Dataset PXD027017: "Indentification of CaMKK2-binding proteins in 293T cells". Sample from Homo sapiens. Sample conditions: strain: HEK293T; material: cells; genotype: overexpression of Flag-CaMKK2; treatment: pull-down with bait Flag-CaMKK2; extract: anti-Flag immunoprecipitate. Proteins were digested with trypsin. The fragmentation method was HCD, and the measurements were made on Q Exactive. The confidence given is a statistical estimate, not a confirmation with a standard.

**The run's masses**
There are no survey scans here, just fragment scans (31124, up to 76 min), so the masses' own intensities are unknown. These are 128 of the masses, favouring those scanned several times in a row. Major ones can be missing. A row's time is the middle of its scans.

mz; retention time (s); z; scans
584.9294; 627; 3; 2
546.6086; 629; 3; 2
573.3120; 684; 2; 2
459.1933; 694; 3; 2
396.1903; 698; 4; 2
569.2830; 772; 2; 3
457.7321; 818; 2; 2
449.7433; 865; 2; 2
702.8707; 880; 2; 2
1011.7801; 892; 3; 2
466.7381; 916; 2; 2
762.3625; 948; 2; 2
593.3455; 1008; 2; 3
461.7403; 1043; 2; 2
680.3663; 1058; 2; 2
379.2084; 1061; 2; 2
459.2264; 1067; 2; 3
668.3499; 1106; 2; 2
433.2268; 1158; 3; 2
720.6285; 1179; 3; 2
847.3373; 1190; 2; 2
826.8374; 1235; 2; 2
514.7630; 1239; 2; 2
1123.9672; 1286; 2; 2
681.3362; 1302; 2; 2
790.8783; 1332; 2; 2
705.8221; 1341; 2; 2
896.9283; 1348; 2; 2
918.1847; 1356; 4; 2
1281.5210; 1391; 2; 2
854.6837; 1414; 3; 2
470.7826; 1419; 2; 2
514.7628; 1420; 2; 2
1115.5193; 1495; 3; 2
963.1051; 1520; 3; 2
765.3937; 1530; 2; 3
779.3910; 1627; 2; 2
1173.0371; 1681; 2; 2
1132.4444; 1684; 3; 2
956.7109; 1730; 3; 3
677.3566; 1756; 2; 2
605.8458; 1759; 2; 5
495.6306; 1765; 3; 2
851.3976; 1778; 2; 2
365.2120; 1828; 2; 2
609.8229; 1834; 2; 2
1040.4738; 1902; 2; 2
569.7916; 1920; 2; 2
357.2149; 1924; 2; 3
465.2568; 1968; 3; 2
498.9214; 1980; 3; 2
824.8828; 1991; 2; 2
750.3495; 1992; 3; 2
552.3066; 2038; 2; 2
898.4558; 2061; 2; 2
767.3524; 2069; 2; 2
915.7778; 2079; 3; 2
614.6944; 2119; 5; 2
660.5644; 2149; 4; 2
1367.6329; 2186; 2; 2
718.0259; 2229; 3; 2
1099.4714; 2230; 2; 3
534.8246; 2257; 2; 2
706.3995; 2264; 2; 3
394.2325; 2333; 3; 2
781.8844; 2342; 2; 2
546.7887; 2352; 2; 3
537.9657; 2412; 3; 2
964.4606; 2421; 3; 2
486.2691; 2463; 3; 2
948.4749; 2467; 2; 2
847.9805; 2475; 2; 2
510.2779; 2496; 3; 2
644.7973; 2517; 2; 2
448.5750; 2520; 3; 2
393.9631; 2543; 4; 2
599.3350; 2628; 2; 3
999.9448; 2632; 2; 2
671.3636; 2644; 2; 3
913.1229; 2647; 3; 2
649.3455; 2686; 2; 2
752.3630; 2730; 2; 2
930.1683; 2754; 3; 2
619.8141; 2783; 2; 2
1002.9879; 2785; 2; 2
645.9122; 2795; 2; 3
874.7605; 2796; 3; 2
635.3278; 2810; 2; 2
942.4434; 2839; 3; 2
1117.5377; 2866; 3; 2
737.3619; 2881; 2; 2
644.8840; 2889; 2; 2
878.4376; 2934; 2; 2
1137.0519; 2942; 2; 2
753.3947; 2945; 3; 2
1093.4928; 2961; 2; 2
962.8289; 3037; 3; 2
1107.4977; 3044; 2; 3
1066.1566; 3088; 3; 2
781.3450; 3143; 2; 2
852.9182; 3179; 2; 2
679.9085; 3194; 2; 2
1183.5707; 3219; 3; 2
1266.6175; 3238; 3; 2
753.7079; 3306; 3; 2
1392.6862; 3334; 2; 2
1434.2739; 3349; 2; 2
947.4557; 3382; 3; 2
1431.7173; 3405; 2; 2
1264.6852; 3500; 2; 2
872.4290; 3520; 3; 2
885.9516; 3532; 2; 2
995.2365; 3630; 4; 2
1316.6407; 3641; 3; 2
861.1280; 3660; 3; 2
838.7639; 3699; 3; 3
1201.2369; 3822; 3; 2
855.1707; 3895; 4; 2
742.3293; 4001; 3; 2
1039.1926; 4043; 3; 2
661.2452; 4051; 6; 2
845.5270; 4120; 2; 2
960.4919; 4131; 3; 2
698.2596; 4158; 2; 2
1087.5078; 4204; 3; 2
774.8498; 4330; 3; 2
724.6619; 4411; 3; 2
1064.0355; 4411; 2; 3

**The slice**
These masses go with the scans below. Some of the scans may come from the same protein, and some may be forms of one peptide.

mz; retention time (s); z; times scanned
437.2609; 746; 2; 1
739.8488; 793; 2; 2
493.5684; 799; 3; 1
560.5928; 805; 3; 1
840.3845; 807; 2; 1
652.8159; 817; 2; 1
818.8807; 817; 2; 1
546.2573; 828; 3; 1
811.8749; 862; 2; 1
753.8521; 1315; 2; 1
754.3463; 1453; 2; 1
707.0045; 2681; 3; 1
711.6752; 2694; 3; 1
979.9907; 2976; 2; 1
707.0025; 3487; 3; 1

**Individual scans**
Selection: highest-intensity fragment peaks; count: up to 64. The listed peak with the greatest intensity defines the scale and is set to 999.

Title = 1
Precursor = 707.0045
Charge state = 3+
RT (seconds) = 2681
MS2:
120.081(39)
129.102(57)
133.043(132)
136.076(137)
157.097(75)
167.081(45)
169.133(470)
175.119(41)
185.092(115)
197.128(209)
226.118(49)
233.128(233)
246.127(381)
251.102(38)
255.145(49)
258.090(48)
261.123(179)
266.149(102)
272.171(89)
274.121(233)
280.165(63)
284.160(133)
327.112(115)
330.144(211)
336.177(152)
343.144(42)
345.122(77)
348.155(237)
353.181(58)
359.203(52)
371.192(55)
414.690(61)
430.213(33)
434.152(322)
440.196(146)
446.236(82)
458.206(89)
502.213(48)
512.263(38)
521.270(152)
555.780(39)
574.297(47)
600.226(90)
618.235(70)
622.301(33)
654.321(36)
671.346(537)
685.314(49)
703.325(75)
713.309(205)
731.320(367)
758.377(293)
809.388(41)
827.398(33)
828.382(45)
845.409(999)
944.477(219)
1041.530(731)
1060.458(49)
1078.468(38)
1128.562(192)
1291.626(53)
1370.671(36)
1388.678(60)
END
Match: C[Carbamidomethyl]IC[Carbamidomethyl]PSLPYSPVSSPQSSPR
Match confidence: 0.99
Source protein: Calcium/calmodulin-dependent protein kinase kinase 2 (CAMKK2, Q96RR4)
Peaks accounted for: 133.043 -> a_1; 136.076 -> Y immonium; 157.097 -> internal PS-CO; 167.081 -> internal PS-H2O; 169.133 -> internal PV-CO; 175.119 -> y_1; 185.092 -> internal PS; 197.128 -> internal PV; 226.118 -> internal PQ; 233.128 -> internal PY-CO; 246.127 -> a_2; 251.102 -> internal YS; 255.145 -> y_2-NH3; 258.090 -> internal C[Carbamidomethyl]P; 261.123 -> internal PY; 266.149 -> internal SPV-H2O; 272.171 -> y_2; 274.121 -> b_2; 284.160 -> internal SPV; 327.112 -> internal C[Carbamidomethyl]PS-H2O; 330.144 -> internal PYS-H2O; 336.177 -> y_6(2+); 345.122 -> internal C[Carbamidomethyl]PS; 348.155 -> internal PYS; 359.203 -> y_3; 371.192 -> internal SPVS; 434.152 -> b_3; 446.236 -> y_4; 458.206 -> internal IC[Carbamidomethyl]PS; 512.263 -> y_10-H2O(2+); 521.270 -> y_10(2+); 555.780 -> y_11-H2O(2+); 574.297 -> y_5; 600.226 -> b_5-H2O; 618.235 -> b_5; 654.321 -> y_6-NH3; 671.346 -> y_6; 703.325 -> a_6; 713.309 -> b_6-H2O; 731.320 -> b_6; 758.377 -> y_7; 827.398 -> y_8-H2O; 845.409 -> y_8; 944.477 -> y_9; 1041.530 -> y_10; 1060.458 -> b_9-H2O; 1078.468 -> b_9; 1128.562 -> y_11; 1291.626 -> y_12; 1370.671 -> y_13-H2O; 1388.678 -> y_13

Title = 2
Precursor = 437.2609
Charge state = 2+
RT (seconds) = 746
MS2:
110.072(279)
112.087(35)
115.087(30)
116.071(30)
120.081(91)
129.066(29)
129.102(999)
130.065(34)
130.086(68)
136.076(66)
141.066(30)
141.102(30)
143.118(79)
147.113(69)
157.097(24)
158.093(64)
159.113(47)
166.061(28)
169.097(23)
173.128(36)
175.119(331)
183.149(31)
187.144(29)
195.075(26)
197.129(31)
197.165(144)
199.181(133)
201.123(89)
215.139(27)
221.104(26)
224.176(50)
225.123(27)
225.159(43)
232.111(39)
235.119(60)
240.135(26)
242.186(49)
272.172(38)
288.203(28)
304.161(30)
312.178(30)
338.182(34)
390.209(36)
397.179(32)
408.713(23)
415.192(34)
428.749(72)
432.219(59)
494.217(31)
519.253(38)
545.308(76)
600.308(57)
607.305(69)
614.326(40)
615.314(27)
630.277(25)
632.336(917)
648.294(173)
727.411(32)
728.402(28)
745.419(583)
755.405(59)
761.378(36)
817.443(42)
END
Match: KLSLQER
Match confidence: 0.98
Source protein: Calcium/calmodulin-dependent protein kinase kinase 2 (CAMKK2, Q96RR4) (or a close relative)
Peaks accounted for: 112.087 -> R-NH3 immonium; 158.093 -> y_1-NH3; 173.128 -> internal LS-CO; 175.119 -> y_1; 201.123 -> internal LS; 224.176 -> b_2-H2O; 225.159 -> b_2-NH3; 242.186 -> b_2; 304.161 -> y_2; 415.192 -> y_3-NH3; 428.749 -> prec-NH3(2+); 432.219 -> y_3; 545.308 -> y_4; 614.326 -> y_5-H2O; 615.314 -> y_5-NH3; 632.336 -> y_5; 727.411 -> y_6-H2O; 745.419 -> y_6

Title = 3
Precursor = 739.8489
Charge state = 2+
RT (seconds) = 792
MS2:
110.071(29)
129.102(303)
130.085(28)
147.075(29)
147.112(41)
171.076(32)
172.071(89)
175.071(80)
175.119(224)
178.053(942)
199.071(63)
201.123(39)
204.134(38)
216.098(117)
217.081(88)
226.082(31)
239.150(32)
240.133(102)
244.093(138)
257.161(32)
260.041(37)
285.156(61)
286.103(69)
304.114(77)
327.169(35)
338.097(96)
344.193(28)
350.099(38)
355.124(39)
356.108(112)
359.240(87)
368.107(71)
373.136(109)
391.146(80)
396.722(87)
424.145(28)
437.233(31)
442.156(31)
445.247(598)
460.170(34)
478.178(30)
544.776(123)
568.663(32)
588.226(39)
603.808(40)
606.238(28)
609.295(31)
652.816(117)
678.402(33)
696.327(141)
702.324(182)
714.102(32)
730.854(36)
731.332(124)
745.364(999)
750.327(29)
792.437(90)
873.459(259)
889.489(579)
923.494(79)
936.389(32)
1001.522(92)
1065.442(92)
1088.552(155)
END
Match: SSSESQKPC[Carbamidomethyl]EALR
Match confidence: 0.99
Source protein: Calcium/calmodulin-dependent protein kinase kinase 2 (CAMKK2, Q96RR4)
Peaks accounted for: 147.075 -> a_2; 175.071 -> b_2; 175.119 -> y_1; 244.093 -> b_3-H2O; 286.103 -> internal SSE-H2O; 304.114 -> internal SSE; 344.193 -> internal SQK; 359.240 -> y_3; 373.136 -> b_4-H2O; 391.146 -> b_4; 437.233 -> y_7(2+); 460.170 -> b_5-H2O; 478.178 -> b_5; 544.776 -> y_9(2+); 588.226 -> b_6-H2O; 606.238 -> b_6; 609.295 -> y_10(2+); 652.816 -> y_11(2+); 696.327 -> y_12(2+); 731.332 -> prec-NH3(2+); 745.364 -> y_6; 873.459 -> y_7; 1001.522 -> y_8; 1088.552 -> y_9

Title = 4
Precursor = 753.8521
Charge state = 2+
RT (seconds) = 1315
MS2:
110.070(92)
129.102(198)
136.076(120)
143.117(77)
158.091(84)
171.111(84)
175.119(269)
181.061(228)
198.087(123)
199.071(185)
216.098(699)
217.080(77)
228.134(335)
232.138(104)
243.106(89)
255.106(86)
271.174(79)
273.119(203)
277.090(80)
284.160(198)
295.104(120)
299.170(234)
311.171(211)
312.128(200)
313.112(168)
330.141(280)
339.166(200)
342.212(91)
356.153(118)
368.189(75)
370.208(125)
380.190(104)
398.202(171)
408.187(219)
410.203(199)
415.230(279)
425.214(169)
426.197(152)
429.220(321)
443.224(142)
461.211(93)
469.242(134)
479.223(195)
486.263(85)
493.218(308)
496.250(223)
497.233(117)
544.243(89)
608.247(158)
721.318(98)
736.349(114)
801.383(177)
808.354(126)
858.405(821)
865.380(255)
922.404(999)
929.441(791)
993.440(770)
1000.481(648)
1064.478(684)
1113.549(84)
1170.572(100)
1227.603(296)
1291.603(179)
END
Match: SQGGLAAGGSLDM[Oxidation]NGR
Match confidence: 0.99
Source protein: Calcium/calmodulin-dependent protein kinase kinase 2 (CAMKK2, Q96RR4)
Peaks accounted for: 143.117 -> internal GL-CO; 158.091 -> y_1-NH3; 171.111 -> internal GL; 175.119 -> y_1; 198.087 -> b_2-H2O; 199.071 -> b_2-NH3; 216.098 -> b_2; 228.134 -> internal GGL; 232.138 -> y_2; 243.106 -> internal QGG; 255.106 -> b_3-H2O; 273.119 -> b_3; 299.170 -> internal GGLA; 312.128 -> b_4-H2O; 313.112 -> b_4-NH3; 330.141 -> b_4; 415.230 -> a_5; 425.214 -> b_5-H2O; 426.197 -> b_5-NH3; 429.220 -> y_4-CH4SO; 443.224 -> b_5; 493.218 -> y_4; 496.250 -> b_6-H2O; 544.243 -> y_5-CH4SO; 608.247 -> y_5; 801.383 -> y_8-CH4SO; 808.354 -> y_7; 858.405 -> y_9-CH4SO; 865.380 -> y_8; 922.404 -> y_9; 929.441 -> y_10-CH4SO; 993.440 -> y_10; 1000.481 -> y_11-CH4SO; 1064.478 -> y_11; 1227.603 -> y_14-CH4SO; 1291.603 -> y_14

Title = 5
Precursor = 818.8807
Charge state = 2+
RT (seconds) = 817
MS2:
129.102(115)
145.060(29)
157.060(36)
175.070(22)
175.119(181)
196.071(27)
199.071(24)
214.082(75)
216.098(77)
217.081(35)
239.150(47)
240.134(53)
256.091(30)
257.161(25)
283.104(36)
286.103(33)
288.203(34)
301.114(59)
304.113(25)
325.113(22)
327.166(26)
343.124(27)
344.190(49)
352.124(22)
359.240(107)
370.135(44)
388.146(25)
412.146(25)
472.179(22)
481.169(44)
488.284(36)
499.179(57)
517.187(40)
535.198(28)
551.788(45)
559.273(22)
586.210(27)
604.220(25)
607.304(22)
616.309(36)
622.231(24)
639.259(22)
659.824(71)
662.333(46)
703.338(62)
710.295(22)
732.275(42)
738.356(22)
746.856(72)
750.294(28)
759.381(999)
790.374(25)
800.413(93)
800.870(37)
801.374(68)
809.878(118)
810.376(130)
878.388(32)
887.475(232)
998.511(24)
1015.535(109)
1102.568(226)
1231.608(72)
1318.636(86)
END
Match: GSSSSESQKPC[Propionamide]EALR
Match confidence: 0.90
Source protein: Calcium/calmodulin-dependent protein kinase kinase 2 (CAMKK2, Q96RR4)
Peaks accounted for: 145.060 -> b_2; 157.060 -> internal SS-H2O; 175.070 -> internal SS; 175.119 -> y_1; 199.071 -> internal SE-H2O; 214.082 -> b_3-H2O; 216.098 -> internal SQ; 217.081 -> internal SE; 257.161 -> internal QK; 286.103 -> internal SSE-H2O; 288.203 -> y_2; 301.114 -> b_4-H2O; 304.113 -> internal SSE; 344.190 -> internal SQK; 359.240 -> y_3; 388.146 -> b_5-H2O; 488.284 -> y_4; 517.187 -> b_6-H2O; 535.198 -> b_6; 551.788 -> y_9(2+); 604.220 -> b_7-H2O; 607.304 -> y_10-H2O(2+); 616.309 -> y_10(2+); 622.231 -> b_7; 659.824 -> y_11(2+); 662.333 -> y_5; 703.338 -> y_12(2+); 732.275 -> b_8-H2O; 746.856 -> y_13(2+); 750.294 -> b_8; 759.381 -> y_6; 790.374 -> y_14(2+); 809.878 -> prec-H2O(2+); 810.376 -> prec-NH3(2+); 878.388 -> b_9; 887.475 -> y_7; 998.511 -> y_8-NH3; 1015.535 -> y_8; 1102.568 -> y_9; 1231.608 -> y_10; 1318.636 -> y_11

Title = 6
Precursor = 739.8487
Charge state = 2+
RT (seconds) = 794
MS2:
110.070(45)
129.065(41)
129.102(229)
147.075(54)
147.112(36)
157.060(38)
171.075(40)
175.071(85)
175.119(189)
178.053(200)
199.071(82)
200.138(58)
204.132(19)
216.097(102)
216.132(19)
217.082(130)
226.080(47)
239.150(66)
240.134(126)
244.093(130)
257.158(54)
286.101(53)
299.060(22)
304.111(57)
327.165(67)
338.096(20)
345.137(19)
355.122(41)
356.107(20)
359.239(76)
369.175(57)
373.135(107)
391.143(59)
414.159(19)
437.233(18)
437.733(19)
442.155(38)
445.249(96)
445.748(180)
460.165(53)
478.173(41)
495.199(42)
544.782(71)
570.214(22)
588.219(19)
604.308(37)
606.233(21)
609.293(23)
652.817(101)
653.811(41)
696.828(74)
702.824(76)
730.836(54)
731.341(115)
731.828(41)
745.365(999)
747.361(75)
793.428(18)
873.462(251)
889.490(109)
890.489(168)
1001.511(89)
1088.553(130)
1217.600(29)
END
The same precursor as scan 3 and at about the same time. Recurring here: that scan's y_6, y_7, y_7(2+), y_8, y_9, y_9(2+), y_10(2+) and y_11(2+).
Match: SSSESQKPC[Carbamidomethyl]EALR
Match confidence: 0.99
Source protein: Calcium/calmodulin-dependent protein kinase kinase 2 (CAMKK2, Q96RR4)
Peaks accounted for: 147.075 -> a_2; 157.060 -> b_2-H2O; 175.071 -> b_2; 175.119 -> y_1; 199.071 -> internal SE-H2O; 216.097 -> internal SQ; 217.082 -> internal SE; 244.093 -> b_3-H2O; 257.158 -> internal QK; 286.101 -> internal SSE-H2O; 304.111 -> internal SSE; 345.137 -> internal ESQ; 359.239 -> y_3; 373.135 -> b_4-H2O; 391.143 -> b_4; 437.233 -> y_7(2+); 437.733 -> y_7(2+)+i; 460.165 -> b_5-H2O; 478.173 -> b_5; 544.782 -> y_9(2+); 588.219 -> b_6-H2O; 606.233 -> b_6; 609.293 -> y_10(2+); 652.817 -> y_11(2+); 730.836 -> prec-H2O(2+); 731.341 -> prec-NH3(2+); 745.365 -> y_6; 873.462 -> y_7; 1001.511 -> y_8; 1088.553 -> y_9; 1217.600 -> y_10

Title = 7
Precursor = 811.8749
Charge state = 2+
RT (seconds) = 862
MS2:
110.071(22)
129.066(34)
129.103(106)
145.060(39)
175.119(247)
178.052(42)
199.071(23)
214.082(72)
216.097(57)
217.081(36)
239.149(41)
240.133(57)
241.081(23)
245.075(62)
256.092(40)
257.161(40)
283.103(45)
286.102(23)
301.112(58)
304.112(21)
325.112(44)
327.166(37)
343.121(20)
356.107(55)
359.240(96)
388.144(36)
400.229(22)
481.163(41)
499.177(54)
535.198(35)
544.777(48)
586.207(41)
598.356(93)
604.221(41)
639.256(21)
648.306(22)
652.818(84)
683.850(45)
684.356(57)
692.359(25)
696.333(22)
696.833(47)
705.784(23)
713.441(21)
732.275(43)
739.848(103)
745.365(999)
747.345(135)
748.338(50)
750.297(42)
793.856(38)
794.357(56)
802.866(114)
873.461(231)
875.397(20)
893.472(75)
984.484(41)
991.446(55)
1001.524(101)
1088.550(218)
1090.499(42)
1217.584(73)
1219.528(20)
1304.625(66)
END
Against scan 5, this peptide measures about 14.01 Da lighter. The peaks in common include that scan's b_2, b_6, b_8, y_1 and y_3. Shifted by that mass: that scan's y_5 to 648.306, y_6 to 745.365, y_7 to 873.461, y_8 to 1001.524, y_9 to 1088.550.
Match: GSSSSESQKPC[Carbamidomethyl]EALR
Match confidence: 0.99
Source protein: Calcium/calmodulin-dependent protein kinase kinase 2 (CAMKK2, Q96RR4)
Peaks accounted for: 145.060 -> b_2; 175.119 -> y_1; 199.071 -> internal SE-H2O; 214.082 -> b_3-H2O; 216.097 -> internal SQ; 217.081 -> internal SE; 257.161 -> internal QK; 286.102 -> internal SSE-H2O; 301.112 -> b_4-H2O; 304.112 -> internal SSE; 359.240 -> y_3; 388.144 -> b_5-H2O; 535.198 -> b_6; 544.777 -> y_9(2+); 604.221 -> b_7-H2O; 648.306 -> y_5; 652.818 -> y_11(2+); 696.333 -> y_12(2+); 732.275 -> b_8-H2O; 739.848 -> y_13(2+); 745.365 -> y_6; 750.297 -> b_8; 802.866 -> prec-H2O(2+); 873.461 -> y_7; 984.484 -> y_8-NH3; 1001.524 -> y_8; 1088.550 -> y_9; 1217.584 -> y_10; 1304.625 -> y_11

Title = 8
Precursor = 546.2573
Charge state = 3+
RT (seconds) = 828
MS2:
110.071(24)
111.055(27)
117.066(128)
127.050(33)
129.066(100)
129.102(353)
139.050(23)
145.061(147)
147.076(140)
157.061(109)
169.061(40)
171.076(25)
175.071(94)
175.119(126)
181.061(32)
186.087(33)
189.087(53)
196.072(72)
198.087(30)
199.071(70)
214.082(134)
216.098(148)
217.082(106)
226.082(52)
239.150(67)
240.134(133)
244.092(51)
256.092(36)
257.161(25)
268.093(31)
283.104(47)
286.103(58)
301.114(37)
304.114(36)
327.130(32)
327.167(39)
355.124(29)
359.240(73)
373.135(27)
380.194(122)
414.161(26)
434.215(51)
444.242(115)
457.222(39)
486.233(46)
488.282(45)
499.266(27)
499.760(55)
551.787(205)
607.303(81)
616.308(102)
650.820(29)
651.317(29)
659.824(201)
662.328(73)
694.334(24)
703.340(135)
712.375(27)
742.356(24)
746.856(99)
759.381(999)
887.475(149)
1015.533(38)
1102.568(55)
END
The same neutral mass as scan 5, at another charge and at about the same time. The peaks in common include scan 5's y_7, y_8, y_9, y_9(2+), y_10(2+), y_11(2+), y_12(2+) and y_13(2+).
Match: GSSSSESQKPC[Propionamide]EALR
Match confidence: 0.90
Source protein: Calcium/calmodulin-dependent protein kinase kinase 2 (CAMKK2, Q96RR4)
Peaks accounted for: 117.066 -> a_2; 127.050 -> b_2-H2O; 145.061 -> b_2; 147.076 -> internal SS-CO; 157.061 -> internal SS-H2O; 175.071 -> internal SS; 175.119 -> y_1; 189.087 -> internal SE-CO; 198.087 -> internal SQ-H2O; 199.071 -> internal SE-H2O; 214.082 -> b_3-H2O; 216.098 -> internal SQ; 217.082 -> internal SE; 257.161 -> internal QK; 286.103 -> internal SSE-H2O; 301.114 -> b_4-H2O; 304.114 -> internal SSE; 359.240 -> y_3; 380.194 -> y_6(2+); 444.242 -> y_7(2+); 488.282 -> y_4; 499.266 -> y_8-H2O(2+); 499.760 -> y_8-NH3(2+); 551.787 -> y_9(2+); 607.303 -> y_10-H2O(2+); 616.308 -> y_10(2+); 650.820 -> y_11-H2O(2+); 651.317 -> y_11-NH3(2+); 659.824 -> y_11(2+); 662.328 -> y_5; 694.334 -> y_12-H2O(2+); 703.340 -> y_12(2+); 742.356 -> y_6-NH3; 746.856 -> y_13(2+); 759.381 -> y_6; 887.475 -> y_7; 1015.533 -> y_8; 1102.568 -> y_9

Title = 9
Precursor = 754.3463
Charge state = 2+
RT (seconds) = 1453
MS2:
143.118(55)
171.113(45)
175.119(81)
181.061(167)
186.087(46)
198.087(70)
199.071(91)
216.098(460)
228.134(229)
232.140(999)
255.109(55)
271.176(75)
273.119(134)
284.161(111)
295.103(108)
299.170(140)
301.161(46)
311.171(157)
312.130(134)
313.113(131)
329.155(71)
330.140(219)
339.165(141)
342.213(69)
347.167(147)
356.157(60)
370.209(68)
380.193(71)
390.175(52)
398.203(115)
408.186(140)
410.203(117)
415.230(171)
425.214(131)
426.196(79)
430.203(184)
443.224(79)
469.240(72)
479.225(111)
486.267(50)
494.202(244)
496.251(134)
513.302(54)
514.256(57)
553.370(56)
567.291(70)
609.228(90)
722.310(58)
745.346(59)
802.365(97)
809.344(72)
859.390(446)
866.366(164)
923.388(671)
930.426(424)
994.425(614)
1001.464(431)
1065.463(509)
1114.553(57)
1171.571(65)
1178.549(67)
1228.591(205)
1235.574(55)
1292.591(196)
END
Compared with scan 4, this peptide measures about 0.99 Da heavier. Recurring here: that scan's b_2, b_3, b_4, b_5, y_1 and y_2. Shifted by that mass: scan 4's y_4 to 494.202, y_5 to 609.228, y_7 to 809.344, y_8 to 866.366, y_9 to 923.388.
Match: SQGGLAAGGSLDM[Oxidation]N[Deamidated]GR
Match confidence: 0.99
Source protein: Calcium/calmodulin-dependent protein kinase kinase 2 (CAMKK2, Q96RR4)
Peaks accounted for: 143.118 -> internal GL-CO; 171.113 -> internal GL; 175.119 -> y_1; 186.087 -> internal QG; 198.087 -> b_2-H2O; 199.071 -> b_2-NH3; 216.098 -> b_2; 228.134 -> internal GGL; 232.140 -> y_2; 255.109 -> b_3-H2O; 273.119 -> b_3; 299.170 -> internal GGLA; 312.130 -> b_4-H2O; 313.113 -> b_4-NH3; 329.155 -> y_3-H2O; 330.140 -> b_4; 347.167 -> y_3; 415.230 -> a_5; 425.214 -> b_5-H2O; 426.196 -> b_5-NH3; 430.203 -> y_4-CH4SO; 443.224 -> b_5; 486.267 -> a_6; 494.202 -> y_4; 496.251 -> b_6-H2O; 514.256 -> b_6; 567.291 -> b_7-H2O; 609.228 -> y_5; 722.310 -> y_6; 745.346 -> y_7-CH4SO; 802.365 -> y_8-CH4SO; 809.344 -> y_7; 859.390 -> y_9-CH4SO; 866.366 -> y_8; 923.388 -> y_9; 930.426 -> y_10-CH4SO; 994.425 -> y_10; 1001.464 -> y_11-CH4SO; 1065.463 -> y_11; 1114.553 -> y_12-CH4SO; 1171.571 -> y_13-CH4SO; 1178.549 -> y_12; 1228.591 -> y_14-CH4SO; 1235.574 -> y_13; 1292.591 -> y_14

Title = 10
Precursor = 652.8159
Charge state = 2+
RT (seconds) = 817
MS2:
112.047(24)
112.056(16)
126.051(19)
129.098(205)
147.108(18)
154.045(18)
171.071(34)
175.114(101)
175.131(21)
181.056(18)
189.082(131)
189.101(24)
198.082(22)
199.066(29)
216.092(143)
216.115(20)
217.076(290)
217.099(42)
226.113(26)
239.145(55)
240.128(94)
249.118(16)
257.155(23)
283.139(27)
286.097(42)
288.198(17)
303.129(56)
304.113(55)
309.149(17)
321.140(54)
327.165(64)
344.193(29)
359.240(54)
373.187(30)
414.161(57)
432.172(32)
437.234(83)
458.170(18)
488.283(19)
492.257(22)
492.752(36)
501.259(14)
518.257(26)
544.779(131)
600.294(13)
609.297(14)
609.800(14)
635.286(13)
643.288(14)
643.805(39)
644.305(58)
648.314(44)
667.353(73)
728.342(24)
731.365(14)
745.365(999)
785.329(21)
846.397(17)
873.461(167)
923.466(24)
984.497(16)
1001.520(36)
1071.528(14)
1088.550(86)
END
Compared with scan 6, the neutral mass is about 174.07 Da lighter. The peaks in common include scan 6's y_3, y_6, y_7, y_7(2+), y_8, y_9, y_9(2+) and y_10(2+). Shifted by that mass: scan 6's b_5 to 304.113 (b_3 here), b_6 to 432.172 (b_4 here).
Match: SESQKPC[Carbamidomethyl]EALR
Match confidence: 0.99
Source protein: Calcium/calmodulin-dependent protein kinase kinase 2 (CAMKK2, Q96RR4)
Peaks accounted for: 304.113 -> b_3; 344.193 -> internal SQK; 359.240 -> y_3; 373.187 -> y_6(2+); 414.161 -> b_4-H2O; 432.172 -> b_4; 437.234 -> y_7(2+); 458.170 -> internal PC[Carbamidomethyl]EA; 488.283 -> y_4; 492.257 -> y_8-H2O(2+); 492.752 -> y_8-NH3(2+); 501.259 -> y_8(2+); 544.779 -> y_9(2+); 600.294 -> y_10-H2O(2+); 609.297 -> y_10(2+); 609.800 -> y_10(2+)+i; 643.805 -> prec-H2O(2+); 644.305 -> prec-NH3(2+); 648.314 -> y_5; 728.342 -> y_6-NH3; 745.365 -> y_6; 873.461 -> y_7; 984.497 -> y_8-NH3; 1001.520 -> y_8; 1071.528 -> y_9-NH3; 1088.550 -> y_9

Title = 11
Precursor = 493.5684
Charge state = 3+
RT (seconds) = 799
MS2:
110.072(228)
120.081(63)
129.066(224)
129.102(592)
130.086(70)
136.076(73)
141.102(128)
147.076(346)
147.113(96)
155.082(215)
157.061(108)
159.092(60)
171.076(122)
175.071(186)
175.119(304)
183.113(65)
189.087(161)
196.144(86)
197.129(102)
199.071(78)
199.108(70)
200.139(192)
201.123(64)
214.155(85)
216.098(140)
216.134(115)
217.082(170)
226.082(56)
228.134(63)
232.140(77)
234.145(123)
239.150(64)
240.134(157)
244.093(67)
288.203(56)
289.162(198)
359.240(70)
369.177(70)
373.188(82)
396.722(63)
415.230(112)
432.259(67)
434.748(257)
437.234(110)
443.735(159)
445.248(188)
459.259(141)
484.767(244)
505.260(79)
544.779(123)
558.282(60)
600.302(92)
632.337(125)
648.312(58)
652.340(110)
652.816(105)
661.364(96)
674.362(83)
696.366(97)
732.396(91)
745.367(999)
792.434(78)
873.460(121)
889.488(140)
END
The same neutral mass as scan 3, at another charge and at about the same time. Recurring here: scan 3's b_2, y_1, y_3, y_6, y_7, y_7(2+), y_9(2+) and y_11(2+).
Match: SSSESQKPC[Carbamidomethyl]EALR
Match confidence: 0.99
Source protein: Calcium/calmodulin-dependent protein kinase kinase 2 (CAMKK2, Q96RR4)
Peaks accounted for: 147.076 -> a_2; 157.061 -> b_2-H2O; 175.071 -> b_2; 175.119 -> y_1; 244.093 -> b_3-H2O; 288.203 -> y_2; 359.240 -> y_3; 373.188 -> y_6(2+); 437.234 -> y_7(2+); 544.779 -> y_9(2+); 648.312 -> y_5; 652.816 -> y_11(2+); 745.367 -> y_6; 873.460 -> y_7

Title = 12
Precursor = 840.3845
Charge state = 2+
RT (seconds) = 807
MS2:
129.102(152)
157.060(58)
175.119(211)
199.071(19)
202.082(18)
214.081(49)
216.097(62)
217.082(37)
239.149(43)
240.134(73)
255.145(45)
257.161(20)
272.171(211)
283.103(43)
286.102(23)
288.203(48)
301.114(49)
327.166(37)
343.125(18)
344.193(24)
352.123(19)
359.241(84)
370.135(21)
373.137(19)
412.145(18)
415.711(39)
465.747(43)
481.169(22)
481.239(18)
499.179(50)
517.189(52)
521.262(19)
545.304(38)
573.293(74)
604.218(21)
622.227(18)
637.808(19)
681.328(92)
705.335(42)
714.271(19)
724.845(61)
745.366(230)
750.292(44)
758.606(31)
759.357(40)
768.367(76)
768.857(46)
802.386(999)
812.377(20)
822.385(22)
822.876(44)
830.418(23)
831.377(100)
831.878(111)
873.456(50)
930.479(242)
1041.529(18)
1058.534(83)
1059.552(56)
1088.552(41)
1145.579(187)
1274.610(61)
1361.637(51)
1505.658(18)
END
Relative to scan 7, this peptide measures about 57.02 Da heavier. Recurring here: that scan's b_8, y_1 and y_3. Moved by the same mass: that scan's y_5 to 705.335, y_6 to 802.386, y_7 to 930.479, y_8 to 1058.534, y_9 to 1145.579.
Match: GSSSSESQKPC[Carbamidomethyl]E[Carbamidomethyl]ALR
Match confidence: 0.90
Source protein: Calcium/calmodulin-dependent protein kinase kinase 2 (CAMKK2, Q96RR4)
Peaks accounted for: 175.119 -> y_1; 199.071 -> internal SE-H2O; 214.081 -> b_3-H2O; 216.097 -> internal SQ; 217.082 -> internal SE; 257.161 -> internal QK; 288.203 -> y_2; 301.114 -> b_4-H2O; 344.193 -> internal SQK; 359.241 -> y_3; 465.747 -> y_7(2+); 517.189 -> b_6-H2O; 521.262 -> y_8-NH3(2+); 545.304 -> y_4; 573.293 -> y_9(2+); 604.218 -> b_7-H2O; 622.227 -> b_7; 637.808 -> y_10(2+); 681.328 -> y_11(2+); 705.335 -> y_5; 724.845 -> y_12(2+); 750.292 -> b_8; 759.357 -> y_13-H2O(2+); 768.367 -> y_13(2+); 802.386 -> y_6; 831.377 -> prec-H2O(2+); 831.878 -> prec-NH3(2+); 930.479 -> y_7; 1041.529 -> y_8-NH3; 1058.534 -> y_8; 1145.579 -> y_9; 1274.610 -> y_10; 1361.637 -> y_11; 1505.658 -> b_14

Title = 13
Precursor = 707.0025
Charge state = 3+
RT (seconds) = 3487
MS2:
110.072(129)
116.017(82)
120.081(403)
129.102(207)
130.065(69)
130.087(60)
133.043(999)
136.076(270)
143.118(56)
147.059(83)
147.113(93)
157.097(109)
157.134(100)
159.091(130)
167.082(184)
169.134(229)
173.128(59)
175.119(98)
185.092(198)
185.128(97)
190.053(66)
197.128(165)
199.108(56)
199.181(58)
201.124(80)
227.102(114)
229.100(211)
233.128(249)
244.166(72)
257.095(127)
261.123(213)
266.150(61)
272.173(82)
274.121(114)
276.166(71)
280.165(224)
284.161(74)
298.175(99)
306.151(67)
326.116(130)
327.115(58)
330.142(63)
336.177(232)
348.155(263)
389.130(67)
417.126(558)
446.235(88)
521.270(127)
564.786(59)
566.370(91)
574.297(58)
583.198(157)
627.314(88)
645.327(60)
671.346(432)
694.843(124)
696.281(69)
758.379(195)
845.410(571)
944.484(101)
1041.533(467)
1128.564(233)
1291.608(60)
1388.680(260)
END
Same precursor as scan 1, but 13 min later. The peaks in common include scan 1's y_6(2+), y_7, y_8, y_9, y_10, y_10(2+), y_11 and y_13.
Match: C[Carbamidomethyl]IC[Carbamidomethyl]PSLPYSPVSSPQSSPR
Match confidence: 0.99
Source protein: Calcium/calmodulin-dependent protein kinase kinase 2 (CAMKK2, Q96RR4)
Peaks accounted for: 133.043 -> a_1; 136.076 -> Y immonium; 157.097 -> internal PS-CO; 167.082 -> internal PS-H2O; 169.134 -> internal PV-CO; 173.128 -> internal SL-CO; 175.119 -> y_1; 185.092 -> internal PS; 197.128 -> internal PV; 201.124 -> internal SL; 233.128 -> internal PY-CO; 261.123 -> internal PY; 266.150 -> internal SPV-H2O; 272.173 -> y_2; 274.121 -> b_2; 280.165 -> internal PSL-H2O; 284.161 -> internal SPV; 298.175 -> internal PSL; 330.142 -> internal PYS-H2O; 336.177 -> y_6(2+); 348.155 -> internal PYS; 446.235 -> y_4; 521.270 -> y_10(2+); 564.786 -> y_11(2+); 574.297 -> y_5; 645.327 -> internal PSLPYS; 671.346 -> y_6; 694.843 -> y_13(2+); 758.379 -> y_7; 845.410 -> y_8; 944.484 -> y_9; 1041.533 -> y_10; 1128.564 -> y_11; 1388.680 -> y_13

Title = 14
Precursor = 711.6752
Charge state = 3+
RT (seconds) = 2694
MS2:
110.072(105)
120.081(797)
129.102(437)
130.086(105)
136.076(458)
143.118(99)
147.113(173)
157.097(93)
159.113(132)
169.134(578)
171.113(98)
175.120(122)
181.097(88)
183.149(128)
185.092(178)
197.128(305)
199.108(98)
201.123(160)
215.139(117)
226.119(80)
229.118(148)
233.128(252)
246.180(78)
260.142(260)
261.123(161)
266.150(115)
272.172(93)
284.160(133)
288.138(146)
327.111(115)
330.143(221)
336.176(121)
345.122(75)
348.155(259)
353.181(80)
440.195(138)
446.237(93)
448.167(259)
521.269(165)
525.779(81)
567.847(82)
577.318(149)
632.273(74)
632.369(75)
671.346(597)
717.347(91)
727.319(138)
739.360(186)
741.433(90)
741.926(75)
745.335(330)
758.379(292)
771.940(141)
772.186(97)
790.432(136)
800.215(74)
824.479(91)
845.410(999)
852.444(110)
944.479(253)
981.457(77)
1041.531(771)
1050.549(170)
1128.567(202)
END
Compared with scan 1, the neutral mass is about 14.01 Da heavier. Shared peaks include scan 1's y_6, y_6(2+), y_7, y_8, y_9, y_10, y_10(2+) and y_11. Shifted by that mass: scan 1's b_2 to 288.138, b_3 to 448.167, b_6 to 745.335.
Match: C[Propionamide]IC[Carbamidomethyl]PSLPYSPVSSPQSSPR
Match confidence: 0.75
Source protein: Calcium/calmodulin-dependent protein kinase kinase 2 (CAMKK2, Q96RR4), if the peptide is right
Peaks accounted for: 136.076 -> Y immonium; 157.097 -> internal PS-CO; 169.134 -> internal PV-CO; 175.120 -> y_1; 185.092 -> internal PS; 197.128 -> internal PV; 201.123 -> internal SL; 226.119 -> internal PQ; 233.128 -> internal PY-CO; 260.142 -> a_2; 261.123 -> internal PY; 266.150 -> internal SPV-H2O; 272.172 -> y_2; 284.160 -> internal SPV; 288.138 -> b_2; 327.111 -> internal C[Carbamidomethyl]PS-H2O; 330.143 -> internal PYS-H2O; 336.176 -> y_6(2+); 345.122 -> internal C[Carbamidomethyl]PS; 348.155 -> internal PYS; 446.237 -> y_4; 448.167 -> b_3; 521.269 -> y_10(2+); 671.346 -> y_6; 717.347 -> a_6; 727.319 -> b_6-H2O; 745.335 -> b_6; 758.379 -> y_7; 845.410 -> y_8; 944.479 -> y_9; 1041.531 -> y_10; 1128.567 -> y_11

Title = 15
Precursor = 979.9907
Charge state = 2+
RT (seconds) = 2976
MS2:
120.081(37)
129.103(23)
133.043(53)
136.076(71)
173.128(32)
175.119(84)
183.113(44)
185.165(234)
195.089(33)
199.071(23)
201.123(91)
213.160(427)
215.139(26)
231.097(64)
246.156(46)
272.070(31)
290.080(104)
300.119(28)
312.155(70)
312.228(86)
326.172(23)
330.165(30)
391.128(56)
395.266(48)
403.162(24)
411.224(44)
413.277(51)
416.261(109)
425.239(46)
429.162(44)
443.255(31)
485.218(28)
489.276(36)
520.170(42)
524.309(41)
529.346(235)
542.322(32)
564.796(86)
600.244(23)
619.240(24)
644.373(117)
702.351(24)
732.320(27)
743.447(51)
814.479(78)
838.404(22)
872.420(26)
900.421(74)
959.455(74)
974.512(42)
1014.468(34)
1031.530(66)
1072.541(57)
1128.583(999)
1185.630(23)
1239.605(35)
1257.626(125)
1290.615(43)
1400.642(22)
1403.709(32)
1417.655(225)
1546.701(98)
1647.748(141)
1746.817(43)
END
Match: IVVTEC[Carbamidomethyl]EPGC[Carbamidomethyl]AVDLGLAR
Match confidence: 0.99
Source protein: Calcium/calmodulin-dependent protein kinase kinase 2 (CAMKK2, Q96RR4)
Peaks accounted for: 133.043 -> C(cam) immonium; 173.128 -> internal VT-CO; 175.119 -> y_1; 183.113 -> internal VT-H2O; 185.165 -> a_2; 201.123 -> internal VT; 213.160 -> b_2; 231.097 -> internal TE; 246.156 -> y_2; 272.070 -> internal EC[Carbamidomethyl]-H2O; 290.080 -> internal EC[Carbamidomethyl]; 312.155 -> internal VTE-H2O; 312.228 -> b_3; 330.165 -> internal VTE; 391.128 -> internal TEC[Carbamidomethyl]; 395.266 -> b_4-H2O; 413.277 -> b_4; 416.261 -> y_4; 485.218 -> internal PGC[Carbamidomethyl]AV; 520.170 -> internal TEC[Carbamidomethyl]E; 524.309 -> b_5-H2O; 529.346 -> y_5; 542.322 -> b_5; 564.796 -> y_11(2+); 600.244 -> internal PGC[Carbamidomethyl]AVD; 644.373 -> y_6; 702.351 -> b_6; 743.447 -> y_7; 814.479 -> y_8; 974.512 -> y_9; 1031.530 -> y_10; 1128.583 -> y_11; 1239.605 -> y_12-H2O; 1257.626 -> y_12; 1400.642 -> y_13-NH3; 1417.655 -> y_13; 1546.701 -> y_14; 1647.748 -> y_15; 1746.817 -> y_16

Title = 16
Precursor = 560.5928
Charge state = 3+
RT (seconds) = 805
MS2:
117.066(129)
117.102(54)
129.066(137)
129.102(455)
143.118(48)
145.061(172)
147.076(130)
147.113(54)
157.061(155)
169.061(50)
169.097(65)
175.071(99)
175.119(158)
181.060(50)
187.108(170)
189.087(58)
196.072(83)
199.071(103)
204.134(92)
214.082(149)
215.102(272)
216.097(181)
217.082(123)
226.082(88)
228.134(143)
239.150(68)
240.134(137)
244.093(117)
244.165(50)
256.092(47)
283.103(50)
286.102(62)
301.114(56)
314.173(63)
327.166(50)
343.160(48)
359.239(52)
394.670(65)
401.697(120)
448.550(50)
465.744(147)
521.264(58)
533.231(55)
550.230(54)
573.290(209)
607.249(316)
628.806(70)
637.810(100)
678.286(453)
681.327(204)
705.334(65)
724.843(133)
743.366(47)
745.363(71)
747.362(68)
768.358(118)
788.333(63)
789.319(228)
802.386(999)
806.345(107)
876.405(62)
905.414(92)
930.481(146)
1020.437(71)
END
Same neutral mass as scan 12, at another charge and at about the same time. Shared peaks include that scan's y_6, y_7, y_7(2+), y_9(2+), y_10(2+), y_11(2+), y_12(2+) and y_13(2+).
Match: GSSSSESQKPC[Carbamidomethyl]E[Carbamidomethyl]ALR
Match confidence: 0.90
Source protein: Calcium/calmodulin-dependent protein kinase kinase 2 (CAMKK2, Q96RR4)
Peaks accounted for: 117.066 -> a_2; 145.061 -> b_2; 175.119 -> y_1; 214.082 -> b_3-H2O; 301.114 -> b_4-H2O; 359.239 -> y_3; 401.697 -> y_6(2+); 465.744 -> y_7(2+); 521.264 -> y_8-NH3(2+); 573.290 -> y_9(2+); 628.806 -> y_10-H2O(2+); 637.810 -> y_10(2+); 681.327 -> y_11(2+); 705.334 -> y_5; 724.843 -> y_12(2+); 768.358 -> y_13(2+); 802.386 -> y_6; 930.481 -> y_7

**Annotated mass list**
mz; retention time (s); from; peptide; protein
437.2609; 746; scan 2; KLSLQER; CAMKK2 (or a close relative)
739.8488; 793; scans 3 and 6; SSSESQKPC[Carbamidomethyl]EALR; CAMKK2
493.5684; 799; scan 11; SSSESQKPC[Carbamidomethyl]EALR; CAMKK2
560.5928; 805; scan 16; GSSSSESQKPC[Carbamidomethyl]E[Carbamidomethyl]ALR; CAMKK2
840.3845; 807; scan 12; GSSSSESQKPC[Carbamidomethyl]E[Carbamidomethyl]ALR; CAMKK2
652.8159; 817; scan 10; SESQKPC[Carbamidomethyl]EALR; CAMKK2
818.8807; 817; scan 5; GSSSSESQKPC[Propionamide]EALR; CAMKK2
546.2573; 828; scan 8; GSSSSESQKPC[Propionamide]EALR; CAMKK2
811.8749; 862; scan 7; GSSSSESQKPC[Carbamidomethyl]EALR; CAMKK2
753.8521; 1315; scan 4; SQGGLAAGGSLDM[Oxidation]NGR; CAMKK2
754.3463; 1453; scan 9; SQGGLAAGGSLDM[Oxidation]N[Deamidated]GR; CAMKK2
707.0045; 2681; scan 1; C[Carbamidomethyl]IC[Carbamidomethyl]PSLPYSPVSSPQSSPR; CAMKK2
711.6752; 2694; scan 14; C[Propionamide]IC[Carbamidomethyl]PSLPYSPVSSPQSSPR (uncertain); CAMKK2, if the peptide is right
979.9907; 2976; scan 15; IVVTEC[Carbamidomethyl]EPGC[Carbamidomethyl]AVDLGLAR; CAMKK2
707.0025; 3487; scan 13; C[Carbamidomethyl]IC[Carbamidomethyl]PSLPYSPVSSPQSSPR; CAMKK2

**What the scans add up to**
- Scans 1, 2, 3, 4, 5, 6, 7, 8, 9, 10, 11, 12, 13, 15 and 16: 7 peptides of Calcium/calmodulin-dependent protein kinase kinase 2 (CAMKK2, Q96RR4). These scans cover residues 24-38, 53-70 and 98-139 of its 588 residues. 1 of the peptides could also come from a close relative. Scan 14 may belong here too.